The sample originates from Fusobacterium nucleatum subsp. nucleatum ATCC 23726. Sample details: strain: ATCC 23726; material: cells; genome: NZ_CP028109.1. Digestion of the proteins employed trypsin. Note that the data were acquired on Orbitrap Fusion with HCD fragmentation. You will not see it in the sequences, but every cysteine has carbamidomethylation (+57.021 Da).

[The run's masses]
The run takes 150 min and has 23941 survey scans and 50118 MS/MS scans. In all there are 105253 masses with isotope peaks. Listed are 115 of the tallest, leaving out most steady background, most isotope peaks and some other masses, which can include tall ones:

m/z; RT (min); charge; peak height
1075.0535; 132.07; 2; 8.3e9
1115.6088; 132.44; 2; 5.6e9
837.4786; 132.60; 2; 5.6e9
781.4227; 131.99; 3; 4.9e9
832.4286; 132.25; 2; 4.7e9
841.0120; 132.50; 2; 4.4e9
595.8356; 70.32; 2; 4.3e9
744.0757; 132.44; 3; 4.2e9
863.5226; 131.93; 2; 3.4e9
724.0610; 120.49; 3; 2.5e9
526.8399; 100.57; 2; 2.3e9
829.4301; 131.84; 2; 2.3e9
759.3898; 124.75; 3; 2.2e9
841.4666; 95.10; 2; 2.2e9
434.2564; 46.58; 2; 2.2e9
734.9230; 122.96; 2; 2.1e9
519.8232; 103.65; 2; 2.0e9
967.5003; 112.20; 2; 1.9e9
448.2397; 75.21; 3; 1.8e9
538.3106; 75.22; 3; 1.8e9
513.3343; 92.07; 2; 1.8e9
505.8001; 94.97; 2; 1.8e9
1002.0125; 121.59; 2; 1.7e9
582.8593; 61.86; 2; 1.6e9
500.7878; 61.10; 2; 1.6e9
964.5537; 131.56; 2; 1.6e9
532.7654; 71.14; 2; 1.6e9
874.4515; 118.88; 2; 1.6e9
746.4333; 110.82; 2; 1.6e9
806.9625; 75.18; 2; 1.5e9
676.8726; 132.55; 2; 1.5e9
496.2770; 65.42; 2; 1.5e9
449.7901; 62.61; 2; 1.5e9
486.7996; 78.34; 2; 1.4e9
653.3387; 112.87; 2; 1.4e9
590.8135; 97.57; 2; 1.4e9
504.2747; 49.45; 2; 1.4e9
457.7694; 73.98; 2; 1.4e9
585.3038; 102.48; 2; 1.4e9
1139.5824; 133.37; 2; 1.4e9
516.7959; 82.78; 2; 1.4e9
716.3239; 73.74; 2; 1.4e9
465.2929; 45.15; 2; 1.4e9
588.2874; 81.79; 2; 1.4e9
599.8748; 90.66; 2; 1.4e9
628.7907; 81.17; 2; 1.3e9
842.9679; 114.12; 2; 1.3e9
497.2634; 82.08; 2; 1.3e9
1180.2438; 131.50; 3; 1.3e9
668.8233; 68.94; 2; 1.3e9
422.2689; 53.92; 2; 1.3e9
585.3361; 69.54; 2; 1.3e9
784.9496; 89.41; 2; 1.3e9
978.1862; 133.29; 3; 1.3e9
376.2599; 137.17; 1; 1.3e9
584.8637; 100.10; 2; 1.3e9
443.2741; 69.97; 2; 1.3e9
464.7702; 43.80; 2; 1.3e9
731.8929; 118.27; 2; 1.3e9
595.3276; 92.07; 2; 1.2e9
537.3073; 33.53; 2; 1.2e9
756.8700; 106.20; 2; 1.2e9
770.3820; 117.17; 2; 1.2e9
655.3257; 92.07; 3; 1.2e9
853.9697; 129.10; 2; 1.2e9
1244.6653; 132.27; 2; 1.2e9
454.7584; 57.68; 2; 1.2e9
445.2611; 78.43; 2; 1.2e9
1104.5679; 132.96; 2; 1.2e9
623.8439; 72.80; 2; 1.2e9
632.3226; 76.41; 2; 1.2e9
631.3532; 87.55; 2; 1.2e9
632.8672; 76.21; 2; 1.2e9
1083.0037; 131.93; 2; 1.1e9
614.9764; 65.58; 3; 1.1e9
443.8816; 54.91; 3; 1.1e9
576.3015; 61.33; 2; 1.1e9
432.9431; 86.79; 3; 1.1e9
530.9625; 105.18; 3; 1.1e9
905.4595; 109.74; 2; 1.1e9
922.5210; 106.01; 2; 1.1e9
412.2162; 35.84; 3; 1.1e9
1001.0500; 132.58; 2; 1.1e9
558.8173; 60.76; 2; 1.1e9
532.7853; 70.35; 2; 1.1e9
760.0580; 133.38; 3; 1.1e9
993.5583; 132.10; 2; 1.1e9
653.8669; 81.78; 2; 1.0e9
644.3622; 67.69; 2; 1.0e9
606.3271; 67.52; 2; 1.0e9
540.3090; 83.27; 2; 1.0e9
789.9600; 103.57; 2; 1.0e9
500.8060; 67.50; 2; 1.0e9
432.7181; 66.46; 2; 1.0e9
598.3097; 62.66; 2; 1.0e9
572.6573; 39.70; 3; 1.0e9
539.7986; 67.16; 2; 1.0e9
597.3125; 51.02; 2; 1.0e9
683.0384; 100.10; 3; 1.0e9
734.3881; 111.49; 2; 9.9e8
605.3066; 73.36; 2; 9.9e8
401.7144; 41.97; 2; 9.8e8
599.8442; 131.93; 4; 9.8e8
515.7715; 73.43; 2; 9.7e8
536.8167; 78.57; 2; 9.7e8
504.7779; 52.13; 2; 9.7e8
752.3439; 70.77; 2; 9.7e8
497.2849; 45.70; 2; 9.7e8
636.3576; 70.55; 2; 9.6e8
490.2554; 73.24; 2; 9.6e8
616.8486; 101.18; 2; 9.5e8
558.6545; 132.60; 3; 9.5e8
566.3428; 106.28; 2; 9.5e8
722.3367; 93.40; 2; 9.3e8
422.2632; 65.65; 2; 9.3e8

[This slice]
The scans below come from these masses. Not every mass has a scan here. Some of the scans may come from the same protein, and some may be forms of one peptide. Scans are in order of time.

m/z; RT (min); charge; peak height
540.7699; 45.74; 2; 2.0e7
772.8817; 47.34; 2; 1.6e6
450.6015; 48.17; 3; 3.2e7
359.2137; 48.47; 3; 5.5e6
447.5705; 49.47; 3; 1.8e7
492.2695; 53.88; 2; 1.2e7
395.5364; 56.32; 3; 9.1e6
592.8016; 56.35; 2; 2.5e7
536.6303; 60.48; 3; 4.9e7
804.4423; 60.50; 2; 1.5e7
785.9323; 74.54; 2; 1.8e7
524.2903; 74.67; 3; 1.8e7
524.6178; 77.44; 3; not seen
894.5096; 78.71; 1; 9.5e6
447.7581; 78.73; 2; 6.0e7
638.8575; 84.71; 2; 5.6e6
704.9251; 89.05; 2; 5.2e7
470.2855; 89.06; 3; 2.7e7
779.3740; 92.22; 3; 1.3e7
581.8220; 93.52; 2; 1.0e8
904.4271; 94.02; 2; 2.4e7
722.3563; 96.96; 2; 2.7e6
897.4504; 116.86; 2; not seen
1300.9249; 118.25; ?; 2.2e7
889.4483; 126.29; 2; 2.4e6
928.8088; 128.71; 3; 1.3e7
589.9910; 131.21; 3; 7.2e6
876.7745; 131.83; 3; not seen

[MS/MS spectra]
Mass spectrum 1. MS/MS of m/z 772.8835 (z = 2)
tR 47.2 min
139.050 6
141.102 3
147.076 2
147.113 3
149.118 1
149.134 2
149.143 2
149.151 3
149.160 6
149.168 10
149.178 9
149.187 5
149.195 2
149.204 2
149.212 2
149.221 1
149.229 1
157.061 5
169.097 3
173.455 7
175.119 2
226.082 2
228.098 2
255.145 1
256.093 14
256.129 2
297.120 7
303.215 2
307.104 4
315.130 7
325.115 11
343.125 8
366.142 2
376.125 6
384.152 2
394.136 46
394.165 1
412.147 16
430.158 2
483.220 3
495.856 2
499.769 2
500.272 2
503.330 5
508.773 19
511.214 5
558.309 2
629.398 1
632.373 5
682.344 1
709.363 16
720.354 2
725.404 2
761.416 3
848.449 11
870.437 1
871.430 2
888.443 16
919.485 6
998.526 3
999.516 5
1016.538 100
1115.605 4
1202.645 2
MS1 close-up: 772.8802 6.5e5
Putative peptide: [Gln->pyro-Glu]-QGSSSVPASEESIRK
Chance of being right: 99%
Protein: Divergent AAA domain protein (HMPREF0397_0989, D5RCQ4)
Fragment annotation:
m/z 141.102: int. PA-CO
m/z 147.113: y1
m/z 169.097: int. PA
m/z 228.098: a3
m/z 256.093: b3
m/z 256.129: int. PAS
m/z 303.215: y2
m/z 315.130: a4
m/z 325.115: b4-H2O
m/z 343.125: b4
m/z 412.147: b5-H2O
m/z 430.158: b5
m/z 499.769: y9-H2O^2
m/z 500.272: y9-H2O^2 isotope
m/z 503.330: y4
m/z 508.773: y9^2
m/z 511.214: b6-H2O
m/z 558.309: y10^2
m/z 632.373: y5
m/z 761.416: y6
m/z 848.449: y7
m/z 919.485: y8
m/z 998.526: y9-H2O
m/z 999.516: y9-NH3
m/z 1016.538: y9
m/z 1115.605: y10
m/z 1202.645: y11

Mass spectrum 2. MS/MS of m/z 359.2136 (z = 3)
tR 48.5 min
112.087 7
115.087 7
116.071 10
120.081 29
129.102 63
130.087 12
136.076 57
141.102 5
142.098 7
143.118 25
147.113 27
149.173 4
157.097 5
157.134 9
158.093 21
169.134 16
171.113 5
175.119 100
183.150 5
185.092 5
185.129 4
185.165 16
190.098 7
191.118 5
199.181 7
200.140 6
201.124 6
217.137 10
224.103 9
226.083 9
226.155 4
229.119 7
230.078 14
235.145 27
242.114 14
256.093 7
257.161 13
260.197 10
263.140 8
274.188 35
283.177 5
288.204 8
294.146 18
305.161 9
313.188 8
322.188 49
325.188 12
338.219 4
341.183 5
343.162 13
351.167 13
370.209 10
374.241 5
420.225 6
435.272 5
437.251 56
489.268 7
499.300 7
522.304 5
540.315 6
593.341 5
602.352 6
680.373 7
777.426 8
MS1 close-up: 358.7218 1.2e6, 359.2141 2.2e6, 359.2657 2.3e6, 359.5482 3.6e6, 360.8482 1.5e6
Putative peptide: GLKPSGVYVR
Chance of being right: 99%
Protein: Divergent AAA domain protein (HMPREF0397_0989, D5RCQ4)
Fragment annotation:
m/z 112.087: immonium R-NH3
m/z 136.076: immonium Y
m/z 141.102: b3-H2O^2
m/z 143.118: a2
m/z 158.093: y1-NH3
m/z 171.113: b2
m/z 175.119: y1
m/z 224.103: int. PSG-H2O
m/z 242.114: int. PSG
m/z 257.161: y2-NH3
m/z 274.188: y2
m/z 313.188: int. KPS
m/z 341.183: int. PSGV
m/z 370.209: int. KPSG
m/z 420.225: y3-NH3
m/z 437.251: y3
m/z 522.304: b6-H2O
m/z 540.315: b6
m/z 593.341: y5
m/z 680.373: y6
m/z 777.426: y7

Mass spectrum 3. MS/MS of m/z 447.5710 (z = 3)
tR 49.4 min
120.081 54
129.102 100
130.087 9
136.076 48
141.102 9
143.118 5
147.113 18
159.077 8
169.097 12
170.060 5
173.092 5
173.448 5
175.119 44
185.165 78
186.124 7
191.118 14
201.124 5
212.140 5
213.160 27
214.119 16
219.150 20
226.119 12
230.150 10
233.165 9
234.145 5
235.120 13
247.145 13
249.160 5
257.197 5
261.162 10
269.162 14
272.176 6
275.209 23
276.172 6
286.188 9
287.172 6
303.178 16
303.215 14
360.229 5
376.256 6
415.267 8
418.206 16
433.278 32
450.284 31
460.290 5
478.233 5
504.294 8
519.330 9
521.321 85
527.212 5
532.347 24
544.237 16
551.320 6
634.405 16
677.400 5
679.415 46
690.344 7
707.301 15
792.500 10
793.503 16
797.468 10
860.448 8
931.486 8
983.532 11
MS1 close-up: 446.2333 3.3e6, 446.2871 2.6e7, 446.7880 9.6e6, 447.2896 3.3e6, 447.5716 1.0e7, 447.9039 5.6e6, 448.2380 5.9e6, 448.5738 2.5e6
Putative peptide: NDKGEYIAFKR
Chance of being right: 99%
Protein: Glycine--tRNA ligase beta subunit (glyS, Q8RH44)
Fragment annotation:
m/z 120.081: immonium F
m/z 136.076: immonium Y
m/z 175.119: y1
m/z 261.162: y4^2
m/z 286.188: y2-NH3
m/z 303.215: y2
m/z 450.284: y3
m/z 460.290: int. IAFK
m/z 478.233: int. KGEY
m/z 504.294: y4-NH3
m/z 521.321: y4
m/z 527.212: b5-NH3
m/z 544.237: b5
m/z 634.405: y5
m/z 707.301: b6
m/z 797.468: y6
m/z 983.532: y8
Another precursor seems to contribute: VLFVGTKK (2+, m/z 446.29): y1 147.113, b2 213.160, y2 275.209, b3 360.229, y3 376.256, y4 433.278, y5 532.347, y6 679.415, y7 792.500

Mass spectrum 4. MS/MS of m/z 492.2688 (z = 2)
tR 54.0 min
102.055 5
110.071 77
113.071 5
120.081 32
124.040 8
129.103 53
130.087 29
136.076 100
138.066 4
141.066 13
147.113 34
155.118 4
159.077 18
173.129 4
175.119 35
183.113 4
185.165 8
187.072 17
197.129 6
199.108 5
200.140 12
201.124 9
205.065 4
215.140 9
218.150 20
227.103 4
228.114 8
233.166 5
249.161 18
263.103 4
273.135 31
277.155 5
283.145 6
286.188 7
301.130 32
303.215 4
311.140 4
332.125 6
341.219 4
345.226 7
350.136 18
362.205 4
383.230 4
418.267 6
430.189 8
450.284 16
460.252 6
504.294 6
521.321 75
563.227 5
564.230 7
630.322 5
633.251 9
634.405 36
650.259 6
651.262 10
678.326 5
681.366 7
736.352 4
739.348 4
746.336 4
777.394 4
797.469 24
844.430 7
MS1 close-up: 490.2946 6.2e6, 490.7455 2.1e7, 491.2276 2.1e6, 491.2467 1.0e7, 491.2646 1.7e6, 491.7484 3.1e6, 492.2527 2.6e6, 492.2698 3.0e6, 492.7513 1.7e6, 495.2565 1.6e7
Compared with scan 3, this peptide measures about 357.17 Da lighter. Shared peaks include scan 3's y1, y2, y3, y4, y5 and y6. Moved by the same mass: that scan's b5 to 187.072 (b2 here), b6 to 350.136 (b3 here).
Putative peptide: GEYIAFKR
Chance of being right: 99%
Protein: Glycine--tRNA ligase beta subunit (glyS, Q8RH44)
Fragment annotation:
m/z 102.055: immonium E
m/z 120.081: immonium F
m/z 136.076: immonium Y
m/z 159.077: a2
m/z 175.119: y1
m/z 187.072: b2
m/z 249.161: int. YI-CO
m/z 277.155: int. YI
m/z 286.188: y2-NH3
m/z 303.215: y2
m/z 332.125: b3-H2O
m/z 350.136: b3
m/z 450.284: y3
m/z 504.294: y4-NH3
m/z 521.321: y4
m/z 634.405: y5
m/z 797.469: y6

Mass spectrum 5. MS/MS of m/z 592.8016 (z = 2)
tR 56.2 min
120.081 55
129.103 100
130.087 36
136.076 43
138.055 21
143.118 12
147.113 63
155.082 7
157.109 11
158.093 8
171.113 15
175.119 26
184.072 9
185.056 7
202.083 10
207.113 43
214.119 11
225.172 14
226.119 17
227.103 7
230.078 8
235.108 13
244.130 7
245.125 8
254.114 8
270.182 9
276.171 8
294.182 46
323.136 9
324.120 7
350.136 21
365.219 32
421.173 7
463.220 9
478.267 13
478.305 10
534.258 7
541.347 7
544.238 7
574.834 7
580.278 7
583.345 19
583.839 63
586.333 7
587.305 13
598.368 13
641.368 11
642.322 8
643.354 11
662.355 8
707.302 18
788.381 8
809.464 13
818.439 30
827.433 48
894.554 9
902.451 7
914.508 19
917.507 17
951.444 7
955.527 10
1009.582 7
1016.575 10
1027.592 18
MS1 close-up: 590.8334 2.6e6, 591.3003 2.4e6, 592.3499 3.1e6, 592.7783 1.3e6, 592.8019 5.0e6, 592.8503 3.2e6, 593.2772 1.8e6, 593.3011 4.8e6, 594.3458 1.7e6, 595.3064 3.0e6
Relative to scan 3, this peptide measures about 156.10 Da lighter. Recurring here: scan 3's b5 and b6. Shifted by that mass: scan 3's y2 to 147.113 (y1 here), y3 to 294.182 (y2 here), y4 to 365.219 (y3 here), y5 to 478.305 (y4 here), y6 to 641.368 (y5 here).
Putative peptide: NDKGEYIAFK
Chance of being right: 99%
Protein: Glycine--tRNA ligase beta subunit (glyS, Q8RH44)
Fragment annotation:
m/z 120.081: immonium F
m/z 129.103: y1-H2O
m/z 130.087: y1-NH3
m/z 136.076: immonium Y
m/z 147.113: y1
m/z 202.083: a2
m/z 230.078: b2
m/z 276.171: y2-H2O
m/z 294.182: y2
m/z 350.136: int. GEY
m/z 365.219: y3
m/z 463.220: int. GEYI
m/z 478.267: y8^2
m/z 478.305: y4
m/z 544.238: b5
m/z 641.368: y5
m/z 707.302: b6
m/z 827.433: y7
m/z 955.527: y8
Another precursor seems to contribute: RISALGPGGLSR (2+, m/z 592.35): y1 175.119, b5 541.347, y6 586.333, b6 598.368, y7 643.354, b9 809.464, y10 914.508, b11 1009.582, y11 1027.592

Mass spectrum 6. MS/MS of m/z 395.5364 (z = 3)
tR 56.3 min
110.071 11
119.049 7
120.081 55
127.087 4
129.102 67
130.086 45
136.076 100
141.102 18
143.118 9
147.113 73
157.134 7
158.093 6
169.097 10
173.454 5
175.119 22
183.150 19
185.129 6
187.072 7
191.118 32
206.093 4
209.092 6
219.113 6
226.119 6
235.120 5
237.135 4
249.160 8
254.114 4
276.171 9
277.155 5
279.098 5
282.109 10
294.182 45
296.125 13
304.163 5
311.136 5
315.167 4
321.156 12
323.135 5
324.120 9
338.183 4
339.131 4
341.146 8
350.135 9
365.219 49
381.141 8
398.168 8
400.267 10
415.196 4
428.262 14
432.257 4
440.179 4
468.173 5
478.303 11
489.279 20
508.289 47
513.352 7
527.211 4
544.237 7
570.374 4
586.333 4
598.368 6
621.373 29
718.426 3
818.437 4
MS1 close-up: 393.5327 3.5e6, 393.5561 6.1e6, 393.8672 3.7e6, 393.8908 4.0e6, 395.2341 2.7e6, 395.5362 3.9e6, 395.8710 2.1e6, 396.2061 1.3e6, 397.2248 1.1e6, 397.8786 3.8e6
Same neutral mass as scan 5, at another charge and at about the same time. The peaks in common include scan 5's b5, y1, y2, y3 and y4.
Putative peptide: NDKGEYIAFK
Chance of being right: 99%
Protein: Glycine--tRNA ligase beta subunit (glyS, Q8RH44)
Fragment annotation:
m/z 120.081: immonium F
m/z 129.102: y1-H2O
m/z 130.086: y1-NH3
m/z 136.076: immonium Y
m/z 147.113: y1
m/z 157.134: int. IA-CO
m/z 185.129: int. IA
m/z 187.072: int. GE
m/z 191.118: int. AF-CO
m/z 219.113: int. AF
m/z 276.171: y2-H2O
m/z 277.155: y2-NH3
m/z 294.182: y2
m/z 315.167: int. KGE
m/z 341.146: b3-NH3
m/z 350.135: int. GEY
m/z 365.219: y3
m/z 398.168: b4-NH3
m/z 415.196: b4
m/z 478.303: y4
m/z 527.211: b5-NH3
m/z 544.237: b5
Another precursor seems to contribute: RISALGPGGLSR (3+, m/z 395.24): y1 175.119, b4 428.262, y4 432.257, y5 489.279, y6 586.333, b6 598.368

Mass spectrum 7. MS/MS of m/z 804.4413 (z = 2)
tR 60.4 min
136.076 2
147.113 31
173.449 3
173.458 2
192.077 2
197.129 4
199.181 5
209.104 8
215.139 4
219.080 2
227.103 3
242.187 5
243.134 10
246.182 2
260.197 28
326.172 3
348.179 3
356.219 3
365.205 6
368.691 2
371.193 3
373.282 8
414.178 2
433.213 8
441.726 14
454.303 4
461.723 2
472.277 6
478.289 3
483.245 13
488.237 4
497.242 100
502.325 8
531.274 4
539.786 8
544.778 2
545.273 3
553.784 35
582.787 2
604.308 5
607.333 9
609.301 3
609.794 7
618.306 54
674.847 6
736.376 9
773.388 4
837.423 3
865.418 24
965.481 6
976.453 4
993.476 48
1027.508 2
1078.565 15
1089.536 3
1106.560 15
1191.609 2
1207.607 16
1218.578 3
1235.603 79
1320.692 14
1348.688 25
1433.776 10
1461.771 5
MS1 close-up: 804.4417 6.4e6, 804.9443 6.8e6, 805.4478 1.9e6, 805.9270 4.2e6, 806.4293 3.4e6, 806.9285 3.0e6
Putative peptide: AHRIEEEQIEIIK
Chance of being right: 99%
Protein: Glycine--tRNA ligase beta subunit (glyS, Q8RH44)
Fragment annotation:
m/z 147.113: y1
m/z 209.104: b2
m/z 215.139: int. IE-CO
m/z 242.187: y2-H2O
m/z 243.134: int. IE
m/z 260.197: y2
m/z 348.179: b3-NH3
m/z 356.219: int. IEI
m/z 365.205: b3
m/z 368.691: b6^2
m/z 371.193: int. EQI
m/z 373.282: y3
m/z 433.213: b7^2
m/z 478.289: b4
m/z 488.237: b8-H2O^2
m/z 497.242: b8^2
m/z 502.325: y4
m/z 544.778: b9-H2O^2
m/z 545.273: b9-NH3^2
m/z 553.784: b9^2
m/z 607.333: b5
m/z 609.301: b10-H2O^2
m/z 609.794: b10-NH3^2
m/z 618.306: b10^2
m/z 674.847: b11^2
m/z 736.376: b6
m/z 837.423: a7
m/z 865.418: b7
m/z 965.481: a8
m/z 976.453: b8-NH3
m/z 993.476: b8
m/z 1078.565: a9
m/z 1089.536: b9-NH3
m/z 1106.560: b9
m/z 1207.607: a10
m/z 1218.578: b10-NH3
m/z 1235.603: b10
m/z 1320.692: a11
m/z 1348.688: b11
m/z 1433.776: a12
m/z 1461.771: b12

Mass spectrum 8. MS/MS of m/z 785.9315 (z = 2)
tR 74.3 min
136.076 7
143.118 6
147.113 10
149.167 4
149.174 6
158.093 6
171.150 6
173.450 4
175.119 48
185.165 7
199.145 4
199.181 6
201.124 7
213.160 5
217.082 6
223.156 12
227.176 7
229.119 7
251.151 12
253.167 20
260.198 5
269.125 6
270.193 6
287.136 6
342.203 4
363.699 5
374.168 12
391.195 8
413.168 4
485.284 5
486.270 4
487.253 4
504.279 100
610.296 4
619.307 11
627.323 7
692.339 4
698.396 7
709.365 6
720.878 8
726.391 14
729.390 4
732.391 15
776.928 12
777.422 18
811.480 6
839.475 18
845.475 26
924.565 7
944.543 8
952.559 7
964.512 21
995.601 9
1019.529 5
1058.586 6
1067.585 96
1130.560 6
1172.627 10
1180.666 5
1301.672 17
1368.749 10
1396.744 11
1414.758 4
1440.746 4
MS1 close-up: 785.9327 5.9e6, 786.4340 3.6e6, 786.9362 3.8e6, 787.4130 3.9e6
Putative peptide: IRENNVIIDISER
Chance of being right: 99%
Protein: Glycine--tRNA ligase beta subunit (glyS, Q8RH44)
Fragment annotation:
m/z 158.093: y1-NH3
m/z 175.119: y1
m/z 185.165: int. VI-CO
m/z 199.181: int. II-CO
m/z 201.124: int. IS
m/z 213.160: int. VI
m/z 217.082: int. SE
m/z 227.176: int. II
m/z 229.119: int. ID
m/z 253.167: b2-NH3
m/z 270.193: b2
m/z 287.136: y2-NH3
m/z 342.203: int. IID
m/z 363.699: b6^2
m/z 374.168: y3-NH3
m/z 391.195: y3
m/z 486.270: y4-H2O
m/z 487.253: y4-NH3
m/z 504.279: y4
m/z 610.296: b5-NH3
m/z 619.307: y5
m/z 627.323: b5
m/z 698.396: a6
m/z 709.365: b6-NH3
m/z 720.878: y12-NH3^2
m/z 726.391: b6
m/z 729.390: y12^2
m/z 732.391: y6
m/z 776.928: parent-H2O^2
m/z 777.422: parent-NH3^2
m/z 811.480: a7
m/z 839.475: b7
m/z 845.475: y7
m/z 924.565: a8
m/z 944.543: y8
m/z 952.559: b8
m/z 1058.586: y9
m/z 1067.585: b9
m/z 1172.627: y10
m/z 1180.666: b10
m/z 1301.672: y11
m/z 1368.749: a12
m/z 1396.744: b12
m/z 1440.746: y12-NH3

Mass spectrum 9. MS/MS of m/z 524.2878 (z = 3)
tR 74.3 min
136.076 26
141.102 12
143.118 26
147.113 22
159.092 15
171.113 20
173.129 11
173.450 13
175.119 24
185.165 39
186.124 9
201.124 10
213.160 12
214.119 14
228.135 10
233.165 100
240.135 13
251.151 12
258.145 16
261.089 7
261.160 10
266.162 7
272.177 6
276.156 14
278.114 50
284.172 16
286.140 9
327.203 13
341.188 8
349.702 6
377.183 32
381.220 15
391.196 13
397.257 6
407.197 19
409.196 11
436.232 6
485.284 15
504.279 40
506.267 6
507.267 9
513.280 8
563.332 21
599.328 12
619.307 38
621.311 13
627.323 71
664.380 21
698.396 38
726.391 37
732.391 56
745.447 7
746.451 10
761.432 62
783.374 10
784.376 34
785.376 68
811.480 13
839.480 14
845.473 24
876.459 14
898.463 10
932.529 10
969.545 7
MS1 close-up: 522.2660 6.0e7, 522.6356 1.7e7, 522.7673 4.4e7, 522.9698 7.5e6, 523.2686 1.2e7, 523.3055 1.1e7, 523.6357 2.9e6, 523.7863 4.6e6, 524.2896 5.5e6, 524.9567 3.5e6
The same neutral mass as scan 8, in a different charge state and at about the same time. The peaks in common include that scan's b6, b7, y1, y3, y4, y5, y6 and y7.
Putative peptide: IRENNVIIDISER
Chance of being right: 99%
Protein: Glycine--tRNA ligase beta subunit (glyS, Q8RH44)
Fragment annotation:
m/z 175.119: y1
m/z 327.203: int. NVI
m/z 391.196: y3
m/z 485.284: a4
m/z 504.279: y4
m/z 513.280: b4
m/z 599.328: a5
m/z 619.307: y5
m/z 627.323: b5
m/z 698.396: a6
m/z 726.391: b6
m/z 732.391: y6
m/z 811.480: a7
m/z 839.480: b7
m/z 845.473: y7

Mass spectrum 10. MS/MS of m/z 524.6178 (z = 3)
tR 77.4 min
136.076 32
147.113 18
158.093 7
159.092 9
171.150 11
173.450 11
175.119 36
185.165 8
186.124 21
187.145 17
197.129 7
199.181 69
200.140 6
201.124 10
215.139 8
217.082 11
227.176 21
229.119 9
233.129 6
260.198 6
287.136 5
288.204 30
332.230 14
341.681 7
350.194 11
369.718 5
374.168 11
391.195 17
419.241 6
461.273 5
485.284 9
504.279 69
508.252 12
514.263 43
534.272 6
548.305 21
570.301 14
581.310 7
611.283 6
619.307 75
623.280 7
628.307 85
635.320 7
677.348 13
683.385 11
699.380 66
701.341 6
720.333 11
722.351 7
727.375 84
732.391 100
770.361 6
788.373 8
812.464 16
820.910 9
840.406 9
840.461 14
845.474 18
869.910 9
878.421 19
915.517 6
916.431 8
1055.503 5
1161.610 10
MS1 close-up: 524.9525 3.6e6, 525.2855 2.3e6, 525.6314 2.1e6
Compared with scan 8, the neutral mass is about 0.98 Da heavier. Shared peaks include that scan's y1, y3, y4, y5, y6 and y7. Moved by the same mass: scan 8's b5 to 628.307, b6 to 727.375, b7 to 840.461.
Putative peptide: IREN[Deamidated]NVIIDISER
Chance of being right: 90%
Protein: Glycine--tRNA ligase beta subunit (glyS, Q8RH44)
Fragment annotation:
m/z 158.093: y1-NH3
m/z 175.119: y1
m/z 199.181: int. II-CO
m/z 201.124: int. IS
m/z 217.082: int. SE
m/z 227.176: int. II
m/z 229.119: int. ID
m/z 287.136: y2-NH3
m/z 374.168: y3-NH3
m/z 391.195: y3
m/z 504.279: y4
m/z 514.263: b4
m/z 611.283: b5-NH3
m/z 619.307: y5
m/z 628.307: b5
m/z 699.380: a6
m/z 727.375: b6
m/z 732.391: y6
m/z 812.464: a7
m/z 840.461: b7
m/z 845.474: y7

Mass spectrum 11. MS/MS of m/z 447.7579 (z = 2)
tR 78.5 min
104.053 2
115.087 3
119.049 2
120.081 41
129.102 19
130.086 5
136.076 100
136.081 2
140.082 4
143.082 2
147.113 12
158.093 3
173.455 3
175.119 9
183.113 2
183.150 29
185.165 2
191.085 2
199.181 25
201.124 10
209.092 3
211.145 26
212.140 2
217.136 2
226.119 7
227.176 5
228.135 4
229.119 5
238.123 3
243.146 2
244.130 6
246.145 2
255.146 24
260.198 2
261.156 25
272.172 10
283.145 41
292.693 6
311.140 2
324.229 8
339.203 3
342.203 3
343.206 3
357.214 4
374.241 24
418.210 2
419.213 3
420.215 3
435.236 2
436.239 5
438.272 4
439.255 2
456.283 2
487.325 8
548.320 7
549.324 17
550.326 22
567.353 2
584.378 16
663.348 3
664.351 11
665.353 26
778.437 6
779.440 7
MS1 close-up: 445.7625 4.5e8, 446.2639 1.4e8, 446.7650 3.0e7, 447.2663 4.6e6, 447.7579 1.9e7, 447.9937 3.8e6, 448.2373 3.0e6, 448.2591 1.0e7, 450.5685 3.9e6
Putative peptide: YFPILNK
Chance of being right: 99%
Protein: Glycine--tRNA ligase beta subunit (glyS, Q8RH44)
Fragment annotation:
m/z 120.081: immonium F
m/z 129.102: y1-H2O
m/z 130.086: y1-NH3
m/z 136.076: immonium Y
m/z 147.113: y1
m/z 183.150: int. PI-CO
m/z 199.181: int. IL-CO
m/z 211.145: int. PI
m/z 227.176: int. IL
m/z 228.135: int. LN
m/z 243.146: y2-H2O
m/z 244.130: y2-NH3
m/z 261.156: y2
m/z 283.145: a2
m/z 292.693: y5^2
m/z 311.140: b2
m/z 324.229: int. PIL
m/z 357.214: y3-NH3
m/z 374.241: y3
m/z 438.272: int. PILN
m/z 487.325: y4
m/z 567.353: y5-NH3
m/z 584.378: y5

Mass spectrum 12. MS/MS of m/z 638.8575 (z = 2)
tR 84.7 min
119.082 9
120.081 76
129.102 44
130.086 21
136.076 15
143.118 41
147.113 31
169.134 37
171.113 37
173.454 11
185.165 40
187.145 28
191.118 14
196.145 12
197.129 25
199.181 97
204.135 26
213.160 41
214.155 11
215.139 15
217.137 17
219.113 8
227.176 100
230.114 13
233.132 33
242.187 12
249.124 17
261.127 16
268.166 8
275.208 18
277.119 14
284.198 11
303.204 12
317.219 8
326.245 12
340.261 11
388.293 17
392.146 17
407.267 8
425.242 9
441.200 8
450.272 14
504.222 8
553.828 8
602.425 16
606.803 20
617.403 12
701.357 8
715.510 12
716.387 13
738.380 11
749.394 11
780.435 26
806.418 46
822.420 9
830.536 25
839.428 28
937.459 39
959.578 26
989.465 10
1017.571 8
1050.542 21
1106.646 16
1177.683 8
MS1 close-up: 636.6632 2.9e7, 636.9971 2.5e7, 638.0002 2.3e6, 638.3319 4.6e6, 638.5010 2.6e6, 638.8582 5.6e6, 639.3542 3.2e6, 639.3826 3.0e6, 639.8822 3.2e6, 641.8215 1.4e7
Putative peptide: ILIMGGNQFVGK
Chance of being right: 99%
Protein: NAD dependent epimerase/dehydratase family protein (HMPREF0397_0639, D5RBQ4)
Fragment annotation:
m/z 120.081: immonium F
m/z 129.102: y1-H2O
m/z 130.086: y1-NH3
m/z 147.113: y1
m/z 199.181: a2
m/z 204.135: y2
m/z 227.176: b2
m/z 303.204: y3
m/z 340.261: b3
m/z 450.272: y4
m/z 749.394: y7
m/z 806.418: y8
m/z 937.459: y9
m/z 1050.542: y10
Another precursor seems to contribute: VAFEDITILKK (2+, m/z 638.88): b2 171.113, y2 275.208, y3 388.293, y5 602.425, y6 715.510, y7 830.536, y8 959.578, y9 1106.646, y10 1177.683

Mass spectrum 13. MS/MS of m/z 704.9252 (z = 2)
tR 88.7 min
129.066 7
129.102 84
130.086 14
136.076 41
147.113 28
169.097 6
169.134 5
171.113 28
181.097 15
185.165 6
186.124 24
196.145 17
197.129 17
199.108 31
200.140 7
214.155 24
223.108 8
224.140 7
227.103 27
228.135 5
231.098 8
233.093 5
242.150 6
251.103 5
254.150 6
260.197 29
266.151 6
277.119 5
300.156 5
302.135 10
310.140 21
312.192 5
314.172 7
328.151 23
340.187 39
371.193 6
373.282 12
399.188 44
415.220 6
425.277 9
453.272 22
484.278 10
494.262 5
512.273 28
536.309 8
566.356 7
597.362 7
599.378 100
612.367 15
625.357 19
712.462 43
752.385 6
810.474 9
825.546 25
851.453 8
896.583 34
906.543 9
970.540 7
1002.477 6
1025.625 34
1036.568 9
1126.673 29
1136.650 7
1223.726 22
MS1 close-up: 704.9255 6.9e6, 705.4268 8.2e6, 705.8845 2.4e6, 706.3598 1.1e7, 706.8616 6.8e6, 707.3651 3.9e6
Putative peptide: GKPTEAILPEILK
Chance of being right: 99%
Protein: Glycine--tRNA ligase beta subunit (glyS, Q8RH44)
Fragment annotation:
m/z 129.102: y1-H2O
m/z 130.086: y1-NH3
m/z 147.113: y1
m/z 169.097: b2-NH3
m/z 171.113: int. PT-CO
m/z 181.097: int. PT-H2O
m/z 186.124: b2
m/z 199.108: int. PT
m/z 227.103: int. PE
m/z 231.098: int. TE
m/z 260.197: y2
m/z 266.151: b3-NH3
m/z 302.135: int. TEA
m/z 310.140: int. PTE-H2O
m/z 314.172: int. EAI
m/z 328.151: int. PTE
m/z 340.187: int. LPE
m/z 373.282: y3
m/z 399.188: int. PTEA
m/z 415.220: int. TEAI
m/z 453.272: int. ILPE
m/z 512.273: int. PTEAI
m/z 599.378: y5
m/z 612.367: y11^2
m/z 625.357: int. PTEAIL
m/z 712.462: y6
m/z 810.474: b8
m/z 825.546: y7
m/z 896.583: y8
m/z 1025.625: y9
m/z 1036.568: b10
m/z 1126.673: y10
m/z 1223.726: y11

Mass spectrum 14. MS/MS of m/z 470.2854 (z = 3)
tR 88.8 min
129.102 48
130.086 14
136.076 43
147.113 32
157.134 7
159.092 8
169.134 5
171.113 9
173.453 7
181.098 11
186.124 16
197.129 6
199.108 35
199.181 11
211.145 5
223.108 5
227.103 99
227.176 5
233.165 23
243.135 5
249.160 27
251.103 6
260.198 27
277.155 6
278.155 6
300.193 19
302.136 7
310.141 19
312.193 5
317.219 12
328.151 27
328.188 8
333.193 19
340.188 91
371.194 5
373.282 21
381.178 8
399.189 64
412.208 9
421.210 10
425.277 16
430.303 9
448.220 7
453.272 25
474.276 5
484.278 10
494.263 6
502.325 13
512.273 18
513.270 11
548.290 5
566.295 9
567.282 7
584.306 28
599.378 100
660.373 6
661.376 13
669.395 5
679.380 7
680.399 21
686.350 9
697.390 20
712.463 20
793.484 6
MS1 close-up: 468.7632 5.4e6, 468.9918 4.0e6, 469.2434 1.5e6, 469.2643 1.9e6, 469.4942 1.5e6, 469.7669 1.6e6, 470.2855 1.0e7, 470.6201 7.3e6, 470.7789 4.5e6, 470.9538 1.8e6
The same neutral mass as scan 13, in a different charge state and at about the same time. Recurring here: scan 13's b2, y1, y2, y3, y5 and y6.
Putative peptide: GKPTEAILPEILK
Chance of being right: 99%
Protein: Glycine--tRNA ligase beta subunit (glyS, Q8RH44)
Fragment annotation:
m/z 129.102: y1-H2O
m/z 130.086: y1-NH3
m/z 147.113: y1
m/z 186.124: b2
m/z 260.198: y2
m/z 300.193: y5^2
m/z 302.136: int. TEA
m/z 310.141: int. PTE-H2O
m/z 328.151: int. PTE
m/z 340.188: int. LPE
m/z 373.282: y3
m/z 399.189: int. PTEA
m/z 453.272: int. ILPE
m/z 502.325: y4
m/z 512.273: int. PTEAI
m/z 513.270: b5
m/z 566.295: b6-H2O
m/z 567.282: b6-NH3
m/z 584.306: b6
m/z 599.378: y5
m/z 669.395: a7
m/z 679.380: b7-H2O
m/z 697.390: b7
m/z 712.463: y6

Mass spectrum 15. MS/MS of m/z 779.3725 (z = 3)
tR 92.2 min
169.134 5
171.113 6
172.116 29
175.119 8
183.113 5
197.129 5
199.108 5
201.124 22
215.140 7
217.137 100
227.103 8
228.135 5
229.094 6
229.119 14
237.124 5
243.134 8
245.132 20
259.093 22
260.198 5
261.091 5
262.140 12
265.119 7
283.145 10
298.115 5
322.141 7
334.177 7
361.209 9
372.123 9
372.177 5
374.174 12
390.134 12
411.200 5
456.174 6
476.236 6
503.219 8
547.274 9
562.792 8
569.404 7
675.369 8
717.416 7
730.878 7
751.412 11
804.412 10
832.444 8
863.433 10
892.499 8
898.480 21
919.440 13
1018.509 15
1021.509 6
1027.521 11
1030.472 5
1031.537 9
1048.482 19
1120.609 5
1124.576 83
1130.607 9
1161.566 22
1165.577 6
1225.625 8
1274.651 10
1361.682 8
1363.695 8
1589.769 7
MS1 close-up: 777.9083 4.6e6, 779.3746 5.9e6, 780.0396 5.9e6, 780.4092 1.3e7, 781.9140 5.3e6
Putative peptide: MIEEMINNSLLEDEKADVDK
Chance of being right: 99%
Protein: Glycine--tRNA ligase beta subunit (glyS, Q8RH44)
Fragment annotation:
m/z 217.137: a2
m/z 245.132: b2
m/z 262.140: y2
m/z 361.209: y3
m/z 372.123: int. EEM-H2O
m/z 372.177: int. IEE
m/z 374.174: b3
m/z 390.134: int. EEM
m/z 476.236: y4
m/z 503.219: b4
m/z 547.274: y5
m/z 675.369: y6
m/z 804.412: y7
m/z 919.440: y8
m/z 1030.472: y9-H2O
m/z 1048.482: y9
m/z 1161.566: y10
m/z 1274.651: y11
m/z 1361.682: y12
m/z 1589.769: y14
Another precursor seems to contribute: LGYTPEFTQLAYR (2+, m/z 779.90): b2 171.113, y1 175.119, b3 334.177, y6 751.412, y7 898.480, y8 1027.521, y9 1124.576, y10 1225.625

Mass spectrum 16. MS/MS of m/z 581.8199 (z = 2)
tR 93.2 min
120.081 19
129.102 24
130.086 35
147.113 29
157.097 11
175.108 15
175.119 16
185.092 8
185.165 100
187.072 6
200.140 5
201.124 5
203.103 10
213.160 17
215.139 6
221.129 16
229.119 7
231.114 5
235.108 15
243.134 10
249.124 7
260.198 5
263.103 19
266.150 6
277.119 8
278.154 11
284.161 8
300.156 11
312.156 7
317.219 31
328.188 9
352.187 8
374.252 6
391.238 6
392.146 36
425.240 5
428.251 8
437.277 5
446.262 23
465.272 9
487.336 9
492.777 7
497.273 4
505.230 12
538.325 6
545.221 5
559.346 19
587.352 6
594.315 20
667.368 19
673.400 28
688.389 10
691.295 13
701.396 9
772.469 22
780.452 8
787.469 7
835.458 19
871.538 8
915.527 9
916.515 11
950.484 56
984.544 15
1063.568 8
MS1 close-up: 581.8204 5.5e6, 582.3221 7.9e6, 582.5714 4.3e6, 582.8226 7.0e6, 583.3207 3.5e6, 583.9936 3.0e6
Putative peptide: VIDFEIEGIK
Chance of being right: 50%
Other candidates: VLDFEIEGIK (confidence 50%)
Protein: Glycine--tRNA ligase beta subunit (glyS, Q8RH44)
Fragment annotation (best match):
m/z 120.081: immonium F
m/z 129.102: y1-H2O
m/z 130.086: y1-NH3
m/z 147.113: y1
m/z 185.165: a2
m/z 187.072: int. EG
m/z 201.124: int. ID-CO
m/z 213.160: b2
m/z 215.139: int. EI-CO
m/z 229.119: int. ID
m/z 235.108: int. DF-CO
m/z 243.134: int. EI
m/z 249.124: int. FE-CO
m/z 260.198: y2
m/z 263.103: int. DF
m/z 277.119: int. FE
m/z 300.156: int. IEG
m/z 317.219: y3
m/z 328.188: b3
m/z 392.146: int. DFE
m/z 428.251: y4-H2O
m/z 446.262: y4
m/z 505.230: int. IDFE
m/z 559.346: y5
m/z 688.389: y6
m/z 835.458: y7
m/z 950.484: y8
m/z 1063.568: y9

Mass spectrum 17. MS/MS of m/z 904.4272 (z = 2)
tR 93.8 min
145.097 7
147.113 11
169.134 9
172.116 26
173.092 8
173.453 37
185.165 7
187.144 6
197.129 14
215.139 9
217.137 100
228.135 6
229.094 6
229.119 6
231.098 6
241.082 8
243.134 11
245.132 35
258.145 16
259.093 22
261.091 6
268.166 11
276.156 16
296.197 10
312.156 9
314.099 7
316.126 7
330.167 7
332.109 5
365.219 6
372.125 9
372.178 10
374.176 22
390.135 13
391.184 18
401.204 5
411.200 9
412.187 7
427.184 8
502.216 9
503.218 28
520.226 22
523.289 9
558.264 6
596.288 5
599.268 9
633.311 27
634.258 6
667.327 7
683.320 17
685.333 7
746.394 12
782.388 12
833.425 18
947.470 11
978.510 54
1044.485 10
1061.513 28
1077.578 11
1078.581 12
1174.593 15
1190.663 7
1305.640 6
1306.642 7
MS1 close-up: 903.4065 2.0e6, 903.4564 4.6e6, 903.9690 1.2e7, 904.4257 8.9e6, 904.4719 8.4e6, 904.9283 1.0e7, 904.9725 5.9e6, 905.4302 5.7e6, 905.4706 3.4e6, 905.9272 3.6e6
Relative to scan 15, this peptide measures about 528.26 Da lighter. Recurring here: that scan's b2, b3 and b4. Moved by the same mass: scan 15's y6 to 147.113 (y1 here), y7 to 276.156 (y2 here), y8 to 391.184 (y3 here), y9 to 520.226 (y4 here), y10 to 633.311 (y5 here).
Putative peptide: MIEEMINNSLLEDEK
Chance of being right: 99%
Protein: Glycine--tRNA ligase beta subunit (glyS, Q8RH44)
Fragment annotation:
m/z 147.113: y1
m/z 215.139: int. IE-CO
m/z 217.137: a2
m/z 228.135: int. IN
m/z 229.094: int. NN
m/z 231.098: int. EE-CO
m/z 241.082: int. EE-H2O
m/z 243.134: int. IE
m/z 245.132: b2
m/z 258.145: y2-H2O
m/z 259.093: int. EE
m/z 261.091: int. EM
m/z 276.156: y2
m/z 316.126: int. NNS
m/z 372.125: int. EEM-H2O
m/z 372.178: int. IEE
m/z 374.176: b3
m/z 390.135: int. EEM
m/z 391.184: y3
m/z 502.216: y4-H2O
m/z 503.218: b4
m/z 520.226: y4
m/z 633.311: y5
m/z 634.258: b5
m/z 746.394: y6
m/z 833.425: y7
m/z 947.470: y8
m/z 1044.485: y9-NH3
m/z 1061.513: y9
m/z 1174.593: y10
m/z 1305.640: y11
m/z 1306.642: y11 isotope

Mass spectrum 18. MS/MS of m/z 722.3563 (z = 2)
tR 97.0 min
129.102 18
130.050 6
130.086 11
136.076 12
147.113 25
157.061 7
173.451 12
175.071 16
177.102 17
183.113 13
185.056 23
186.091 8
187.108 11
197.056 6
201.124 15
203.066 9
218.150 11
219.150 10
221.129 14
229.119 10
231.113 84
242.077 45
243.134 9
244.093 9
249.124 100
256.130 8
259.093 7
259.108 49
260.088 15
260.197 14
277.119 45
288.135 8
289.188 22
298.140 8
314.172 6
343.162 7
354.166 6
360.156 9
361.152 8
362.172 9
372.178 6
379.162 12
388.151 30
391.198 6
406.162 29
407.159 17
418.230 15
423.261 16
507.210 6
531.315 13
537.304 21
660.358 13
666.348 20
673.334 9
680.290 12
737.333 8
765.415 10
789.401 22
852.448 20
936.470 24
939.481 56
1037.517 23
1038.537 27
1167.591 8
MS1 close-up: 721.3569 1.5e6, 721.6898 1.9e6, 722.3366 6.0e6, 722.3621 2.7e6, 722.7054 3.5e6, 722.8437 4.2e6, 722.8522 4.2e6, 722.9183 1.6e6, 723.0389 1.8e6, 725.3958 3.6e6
Putative peptide: EFEVSSVENYLK
Chance of being right: 99%
Protein: Glycine--tRNA ligase beta subunit (glyS, Q8RH44)
Fragment annotation:
m/z 129.102: y1-H2O
m/z 130.086: y1-NH3
m/z 136.076: immonium Y
m/z 147.113: y1
m/z 157.061: int. SS-H2O
m/z 175.071: int. SS
m/z 187.108: int. VS
m/z 201.124: int. EV-CO
m/z 229.119: int. EV
m/z 244.093: int. EN
m/z 249.124: a2
m/z 259.108: b2-H2O
m/z 260.197: y2
m/z 277.119: b2
m/z 343.162: int. VEN
m/z 388.151: b3-H2O
m/z 391.198: int. NYL
m/z 406.162: b3
m/z 423.261: y3
m/z 537.304: y4
m/z 666.348: y5
m/z 765.415: y6
m/z 852.448: y7
m/z 939.481: y8
m/z 1167.591: y10
Another precursor seems to contribute: DSGFTFEELEAAK (2+, m/z 722.34): b2 203.066, y2 218.150, b3 260.088, y3 289.188, b4 407.159, y4 418.230, y5 531.315, y6 660.358, y7 789.401, y8 936.470, y9 1037.517

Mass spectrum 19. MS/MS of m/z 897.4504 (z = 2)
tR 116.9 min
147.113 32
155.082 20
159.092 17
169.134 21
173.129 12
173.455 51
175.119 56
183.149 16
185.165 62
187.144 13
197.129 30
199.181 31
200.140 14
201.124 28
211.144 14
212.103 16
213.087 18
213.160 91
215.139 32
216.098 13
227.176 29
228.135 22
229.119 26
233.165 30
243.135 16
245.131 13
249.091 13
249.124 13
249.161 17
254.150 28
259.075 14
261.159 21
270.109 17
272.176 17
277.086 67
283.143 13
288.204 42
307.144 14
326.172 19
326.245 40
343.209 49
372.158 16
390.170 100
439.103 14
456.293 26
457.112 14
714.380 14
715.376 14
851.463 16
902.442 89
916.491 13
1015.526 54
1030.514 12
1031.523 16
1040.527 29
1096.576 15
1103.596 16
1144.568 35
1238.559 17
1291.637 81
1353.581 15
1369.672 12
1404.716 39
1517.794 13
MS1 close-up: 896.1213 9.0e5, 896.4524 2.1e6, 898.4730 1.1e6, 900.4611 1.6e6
Putative peptide: M[Oxidation]ELLFEIGMEEIPAR
Chance of being right: 90%
Protein: Glycine--tRNA ligase beta subunit (glyS, Q8RH44)
Fragment annotation:
m/z 175.119: y1
m/z 213.087: b2-CH4SO
m/z 249.091: a2
m/z 259.075: b2-H2O
m/z 277.086: b2
m/z 326.172: b3-CH4SO
m/z 343.209: y3
m/z 372.158: b3-H2O
m/z 390.170: b3
m/z 456.293: y4
m/z 714.380: y6
m/z 902.442: y8
m/z 1015.526: y9
m/z 1144.568: y10
m/z 1291.637: y11
m/z 1404.716: y12
m/z 1517.794: y13

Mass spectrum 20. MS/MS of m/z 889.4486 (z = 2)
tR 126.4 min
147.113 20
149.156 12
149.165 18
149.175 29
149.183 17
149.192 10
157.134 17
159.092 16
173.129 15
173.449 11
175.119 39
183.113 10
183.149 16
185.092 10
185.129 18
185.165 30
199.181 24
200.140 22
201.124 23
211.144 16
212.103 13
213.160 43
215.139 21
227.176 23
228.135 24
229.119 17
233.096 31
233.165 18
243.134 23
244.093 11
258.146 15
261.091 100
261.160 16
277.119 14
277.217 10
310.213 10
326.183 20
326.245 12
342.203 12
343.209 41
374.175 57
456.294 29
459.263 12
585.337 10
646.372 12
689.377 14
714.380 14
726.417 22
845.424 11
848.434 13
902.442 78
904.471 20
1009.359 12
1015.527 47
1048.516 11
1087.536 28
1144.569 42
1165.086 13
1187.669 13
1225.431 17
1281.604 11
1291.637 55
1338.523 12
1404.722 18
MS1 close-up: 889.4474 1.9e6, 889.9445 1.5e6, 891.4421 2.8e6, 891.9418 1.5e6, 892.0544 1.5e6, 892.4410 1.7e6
Compared with scan 19, the neutral mass is about 16.00 Da lighter. Shared peaks include scan 19's y3, y4, y6, y8, y9, y10, y11 and y12. Moved by the same mass: that scan's b3 to 374.175.
Putative peptide: MELLFEIGMEEIPAR
Chance of being right: 99%
Protein: Glycine--tRNA ligase beta subunit (glyS, Q8RH44)
Fragment annotation:
m/z 175.119: y1
m/z 183.149: int. IP-CO
m/z 199.181: int. LL-CO
m/z 211.144: int. IP
m/z 215.139: int. EL-CO
m/z 227.176: int. LL
m/z 233.096: a2
m/z 233.165: int. LF-CO
m/z 243.134: int. EL
m/z 261.091: b2
m/z 261.160: int. LF
m/z 277.119: int. FE
m/z 326.183: y3-NH3
m/z 343.209: y3
m/z 374.175: b3
m/z 456.294: y4
m/z 585.337: y5
m/z 714.380: y6
m/z 845.424: y7
m/z 902.442: y8
m/z 1015.527: y9
m/z 1144.569: y10
m/z 1291.637: y11
m/z 1404.722: y12

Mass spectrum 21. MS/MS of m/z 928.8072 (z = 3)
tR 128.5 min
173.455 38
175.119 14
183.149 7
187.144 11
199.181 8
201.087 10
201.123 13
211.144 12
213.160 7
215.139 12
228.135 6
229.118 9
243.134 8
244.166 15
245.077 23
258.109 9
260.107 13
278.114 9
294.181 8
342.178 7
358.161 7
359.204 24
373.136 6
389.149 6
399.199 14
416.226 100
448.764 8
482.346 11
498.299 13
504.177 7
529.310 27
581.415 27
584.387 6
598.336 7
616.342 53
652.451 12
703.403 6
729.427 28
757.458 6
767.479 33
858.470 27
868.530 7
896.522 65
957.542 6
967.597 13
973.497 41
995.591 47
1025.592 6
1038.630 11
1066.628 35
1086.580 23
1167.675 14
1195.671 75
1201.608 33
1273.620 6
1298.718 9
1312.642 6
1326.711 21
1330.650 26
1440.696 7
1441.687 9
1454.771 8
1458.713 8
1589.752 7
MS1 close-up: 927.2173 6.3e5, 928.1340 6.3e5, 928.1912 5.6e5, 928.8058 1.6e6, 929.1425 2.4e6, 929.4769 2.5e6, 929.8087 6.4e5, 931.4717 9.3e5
Putative peptide: RLVLVADEVAEMQEDLDELSIGPSR
Chance of being right: 99%
Protein: a variant or close relative of Glycine--tRNA ligase beta subunit (glyS, Q8RH44)
Fragment annotation:
m/z 175.119: y1
m/z 201.087: int. AE
m/z 201.123: int. LS
m/z 213.160: int. LV
m/z 215.139: int. EL-CO
m/z 229.118: int. EV
m/z 243.134: int. EL
m/z 245.077: int. DE
m/z 258.109: int. QE
m/z 260.107: int. MQ
m/z 342.178: y3-NH3
m/z 358.161: int. EDL
m/z 359.204: y3
m/z 373.136: int. QED
m/z 389.149: int. EMQ
m/z 399.199: y4-NH3
m/z 416.226: y4
m/z 448.764: b8^2
m/z 482.346: b4
m/z 498.299: b9^2
m/z 504.177: int. MQED
m/z 529.310: y5
m/z 581.415: b5
m/z 598.336: b11^2
m/z 616.342: y6
m/z 652.451: b6
m/z 729.427: y7
m/z 767.479: b7
m/z 858.470: y8
m/z 868.530: a8
m/z 896.522: b8
m/z 967.597: a9
m/z 973.497: y9
m/z 995.591: b9
m/z 1038.630: a10
m/z 1066.628: b10
m/z 1086.580: y10
m/z 1167.675: a11
m/z 1195.671: b11
m/z 1201.608: y11
m/z 1298.718: a12
m/z 1312.642: y12-H2O
m/z 1326.711: b12
m/z 1330.650: y12
m/z 1440.696: y13-H2O
m/z 1441.687: y13-NH3
m/z 1454.771: b13
m/z 1458.713: y13
m/z 1589.752: y14

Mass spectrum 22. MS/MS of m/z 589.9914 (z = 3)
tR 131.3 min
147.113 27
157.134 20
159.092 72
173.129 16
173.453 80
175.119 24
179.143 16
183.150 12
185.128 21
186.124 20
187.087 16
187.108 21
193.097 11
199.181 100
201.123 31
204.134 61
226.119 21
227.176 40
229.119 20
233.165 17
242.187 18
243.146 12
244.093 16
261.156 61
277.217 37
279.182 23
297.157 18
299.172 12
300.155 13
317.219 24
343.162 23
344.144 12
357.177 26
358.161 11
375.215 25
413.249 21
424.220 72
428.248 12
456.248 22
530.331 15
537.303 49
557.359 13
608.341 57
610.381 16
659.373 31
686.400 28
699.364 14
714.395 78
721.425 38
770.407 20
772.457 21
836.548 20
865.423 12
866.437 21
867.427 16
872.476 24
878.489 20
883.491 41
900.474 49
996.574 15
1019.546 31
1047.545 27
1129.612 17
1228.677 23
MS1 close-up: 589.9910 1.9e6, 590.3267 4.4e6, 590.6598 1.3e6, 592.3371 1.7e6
Putative peptide: FARPIEWFLALYGGK
Chance of being right: 99%
Protein: Glycine--tRNA ligase beta subunit (glyS, Q8RH44)
Fragment annotation:
m/z 147.113: y1
m/z 159.092: immonium W
m/z 186.124: y2-H2O
m/z 187.108: y2-NH3
m/z 204.134: y2
m/z 243.146: y3-H2O
m/z 261.156: y3
m/z 375.215: b3
m/z 424.220: y4
m/z 537.303: y5
m/z 608.341: y6
m/z 686.400: a6
m/z 714.395: b6
m/z 721.425: y7
m/z 872.476: a7
m/z 900.474: b7
m/z 1019.546: a8
m/z 1047.545: b8

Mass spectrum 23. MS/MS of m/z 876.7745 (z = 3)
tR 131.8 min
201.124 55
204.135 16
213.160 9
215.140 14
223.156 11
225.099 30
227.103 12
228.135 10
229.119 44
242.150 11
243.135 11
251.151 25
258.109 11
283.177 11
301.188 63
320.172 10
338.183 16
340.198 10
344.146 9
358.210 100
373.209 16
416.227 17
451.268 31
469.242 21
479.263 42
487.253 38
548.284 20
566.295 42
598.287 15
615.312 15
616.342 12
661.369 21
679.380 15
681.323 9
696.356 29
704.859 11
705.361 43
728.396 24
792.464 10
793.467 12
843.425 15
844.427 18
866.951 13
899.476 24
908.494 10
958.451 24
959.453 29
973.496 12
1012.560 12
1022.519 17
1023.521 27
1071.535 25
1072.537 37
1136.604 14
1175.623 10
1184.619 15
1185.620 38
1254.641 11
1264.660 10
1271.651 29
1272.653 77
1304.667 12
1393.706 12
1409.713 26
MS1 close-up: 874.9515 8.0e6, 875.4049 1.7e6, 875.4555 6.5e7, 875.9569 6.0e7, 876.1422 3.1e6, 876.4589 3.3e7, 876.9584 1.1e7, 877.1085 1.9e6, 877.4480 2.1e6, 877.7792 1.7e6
Against scan 21, the neutral mass is about 156.10 Da lighter. Recurring here: scan 21's y4, y6 and y9.
Putative peptide: LVLVADEVAEMQEDLDELSIGPSR
Chance of being right: 60%
Other candidates: none of these (confidence 40%)
Protein: a variant or close relative of Glycine--tRNA ligase beta subunit (glyS, Q8RH44), if the peptide is right
Fragment annotation:
m/z 213.160: b2
m/z 416.227: y4
m/z 487.253: y9^2
m/z 616.342: y6
m/z 973.496: y9
m/z 1409.713: b13-H2O
Another precursor seems to contribute: DLLHSLLDDLQEGPGK (2+, m/z 875.46): y2 204.135, b2 229.119, y3 301.188, y4 358.210, b4 479.263, b5 566.295, y6 615.312, b6 679.380, y7 728.396, b7 792.464, y8 843.425, y9 958.451, b9 1022.519, y10 1071.535, y11 1184.619, y12 1271.651

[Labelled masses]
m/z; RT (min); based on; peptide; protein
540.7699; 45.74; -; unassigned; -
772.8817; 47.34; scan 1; [Gln->pyro-Glu]-QGSSSVPASEESIRK; Divergent AAA domain protein (D5RCQ4)
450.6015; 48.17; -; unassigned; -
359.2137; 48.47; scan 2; GLKPSGVYVR; Divergent AAA domain protein (D5RCQ4)
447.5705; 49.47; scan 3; NDKGEYIAFKR; glyS
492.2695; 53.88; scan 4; GEYIAFKR; glyS
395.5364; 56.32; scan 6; NDKGEYIAFK; glyS
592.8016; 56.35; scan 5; NDKGEYIAFK; glyS
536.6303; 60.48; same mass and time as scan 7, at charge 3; AHRIEEEQIEIIK; glyS
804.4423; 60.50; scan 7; AHRIEEEQIEIIK; glyS
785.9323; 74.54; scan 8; IRENNVIIDISER; glyS
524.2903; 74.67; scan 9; IRENNVIIDISER; glyS
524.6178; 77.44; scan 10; IREN[Deamidated]NVIIDISER; glyS
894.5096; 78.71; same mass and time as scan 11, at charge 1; YFPILNK; glyS
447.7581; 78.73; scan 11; YFPILNK; glyS
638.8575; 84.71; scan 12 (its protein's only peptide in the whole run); ILIMGGNQFVGK; NAD dependent epimerase/dehydratase family protein (D5RBQ4) (rests on one peptide)
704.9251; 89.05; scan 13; GKPTEAILPEILK; glyS
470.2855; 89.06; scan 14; GKPTEAILPEILK; glyS
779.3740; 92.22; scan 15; MIEEMINNSLLEDEKADVDK; glyS
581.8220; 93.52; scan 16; VIDFEIEGIK (I or L uncertain); glyS
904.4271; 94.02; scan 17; MIEEMINNSLLEDEK; glyS
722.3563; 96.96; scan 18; EFEVSSVENYLK; glyS
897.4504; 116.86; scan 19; M[Oxidation]ELLFEIGMEEIPAR; glyS
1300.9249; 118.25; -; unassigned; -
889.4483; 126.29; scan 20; MELLFEIGMEEIPAR; glyS
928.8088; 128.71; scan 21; RLVLVADEVAEMQEDLDELSIGPSR; a variant or close relative of glyS
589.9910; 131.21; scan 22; FARPIEWFLALYGGK; glyS
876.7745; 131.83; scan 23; LVLVADEVAEMQEDLDELSIGPSR (uncertain); a variant or close relative of glyS, if the peptide is right

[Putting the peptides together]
- Scans 1 and 2: 2 peptides of Divergent AAA domain protein (HMPREF0397_0989, D5RCQ4). These scans cover residues 104-128 of its 436 residues.
- Scans 3, 4, 5, 6, 7, 8, 9, 10, 11, 13, 14, 15, 16, 17, 18, 19, 20, 21 and 22: 14 peptides of Glycine--tRNA ligase beta subunit (glyS, Q8RH44) or of its close relatives. Scan 23 may belong here too.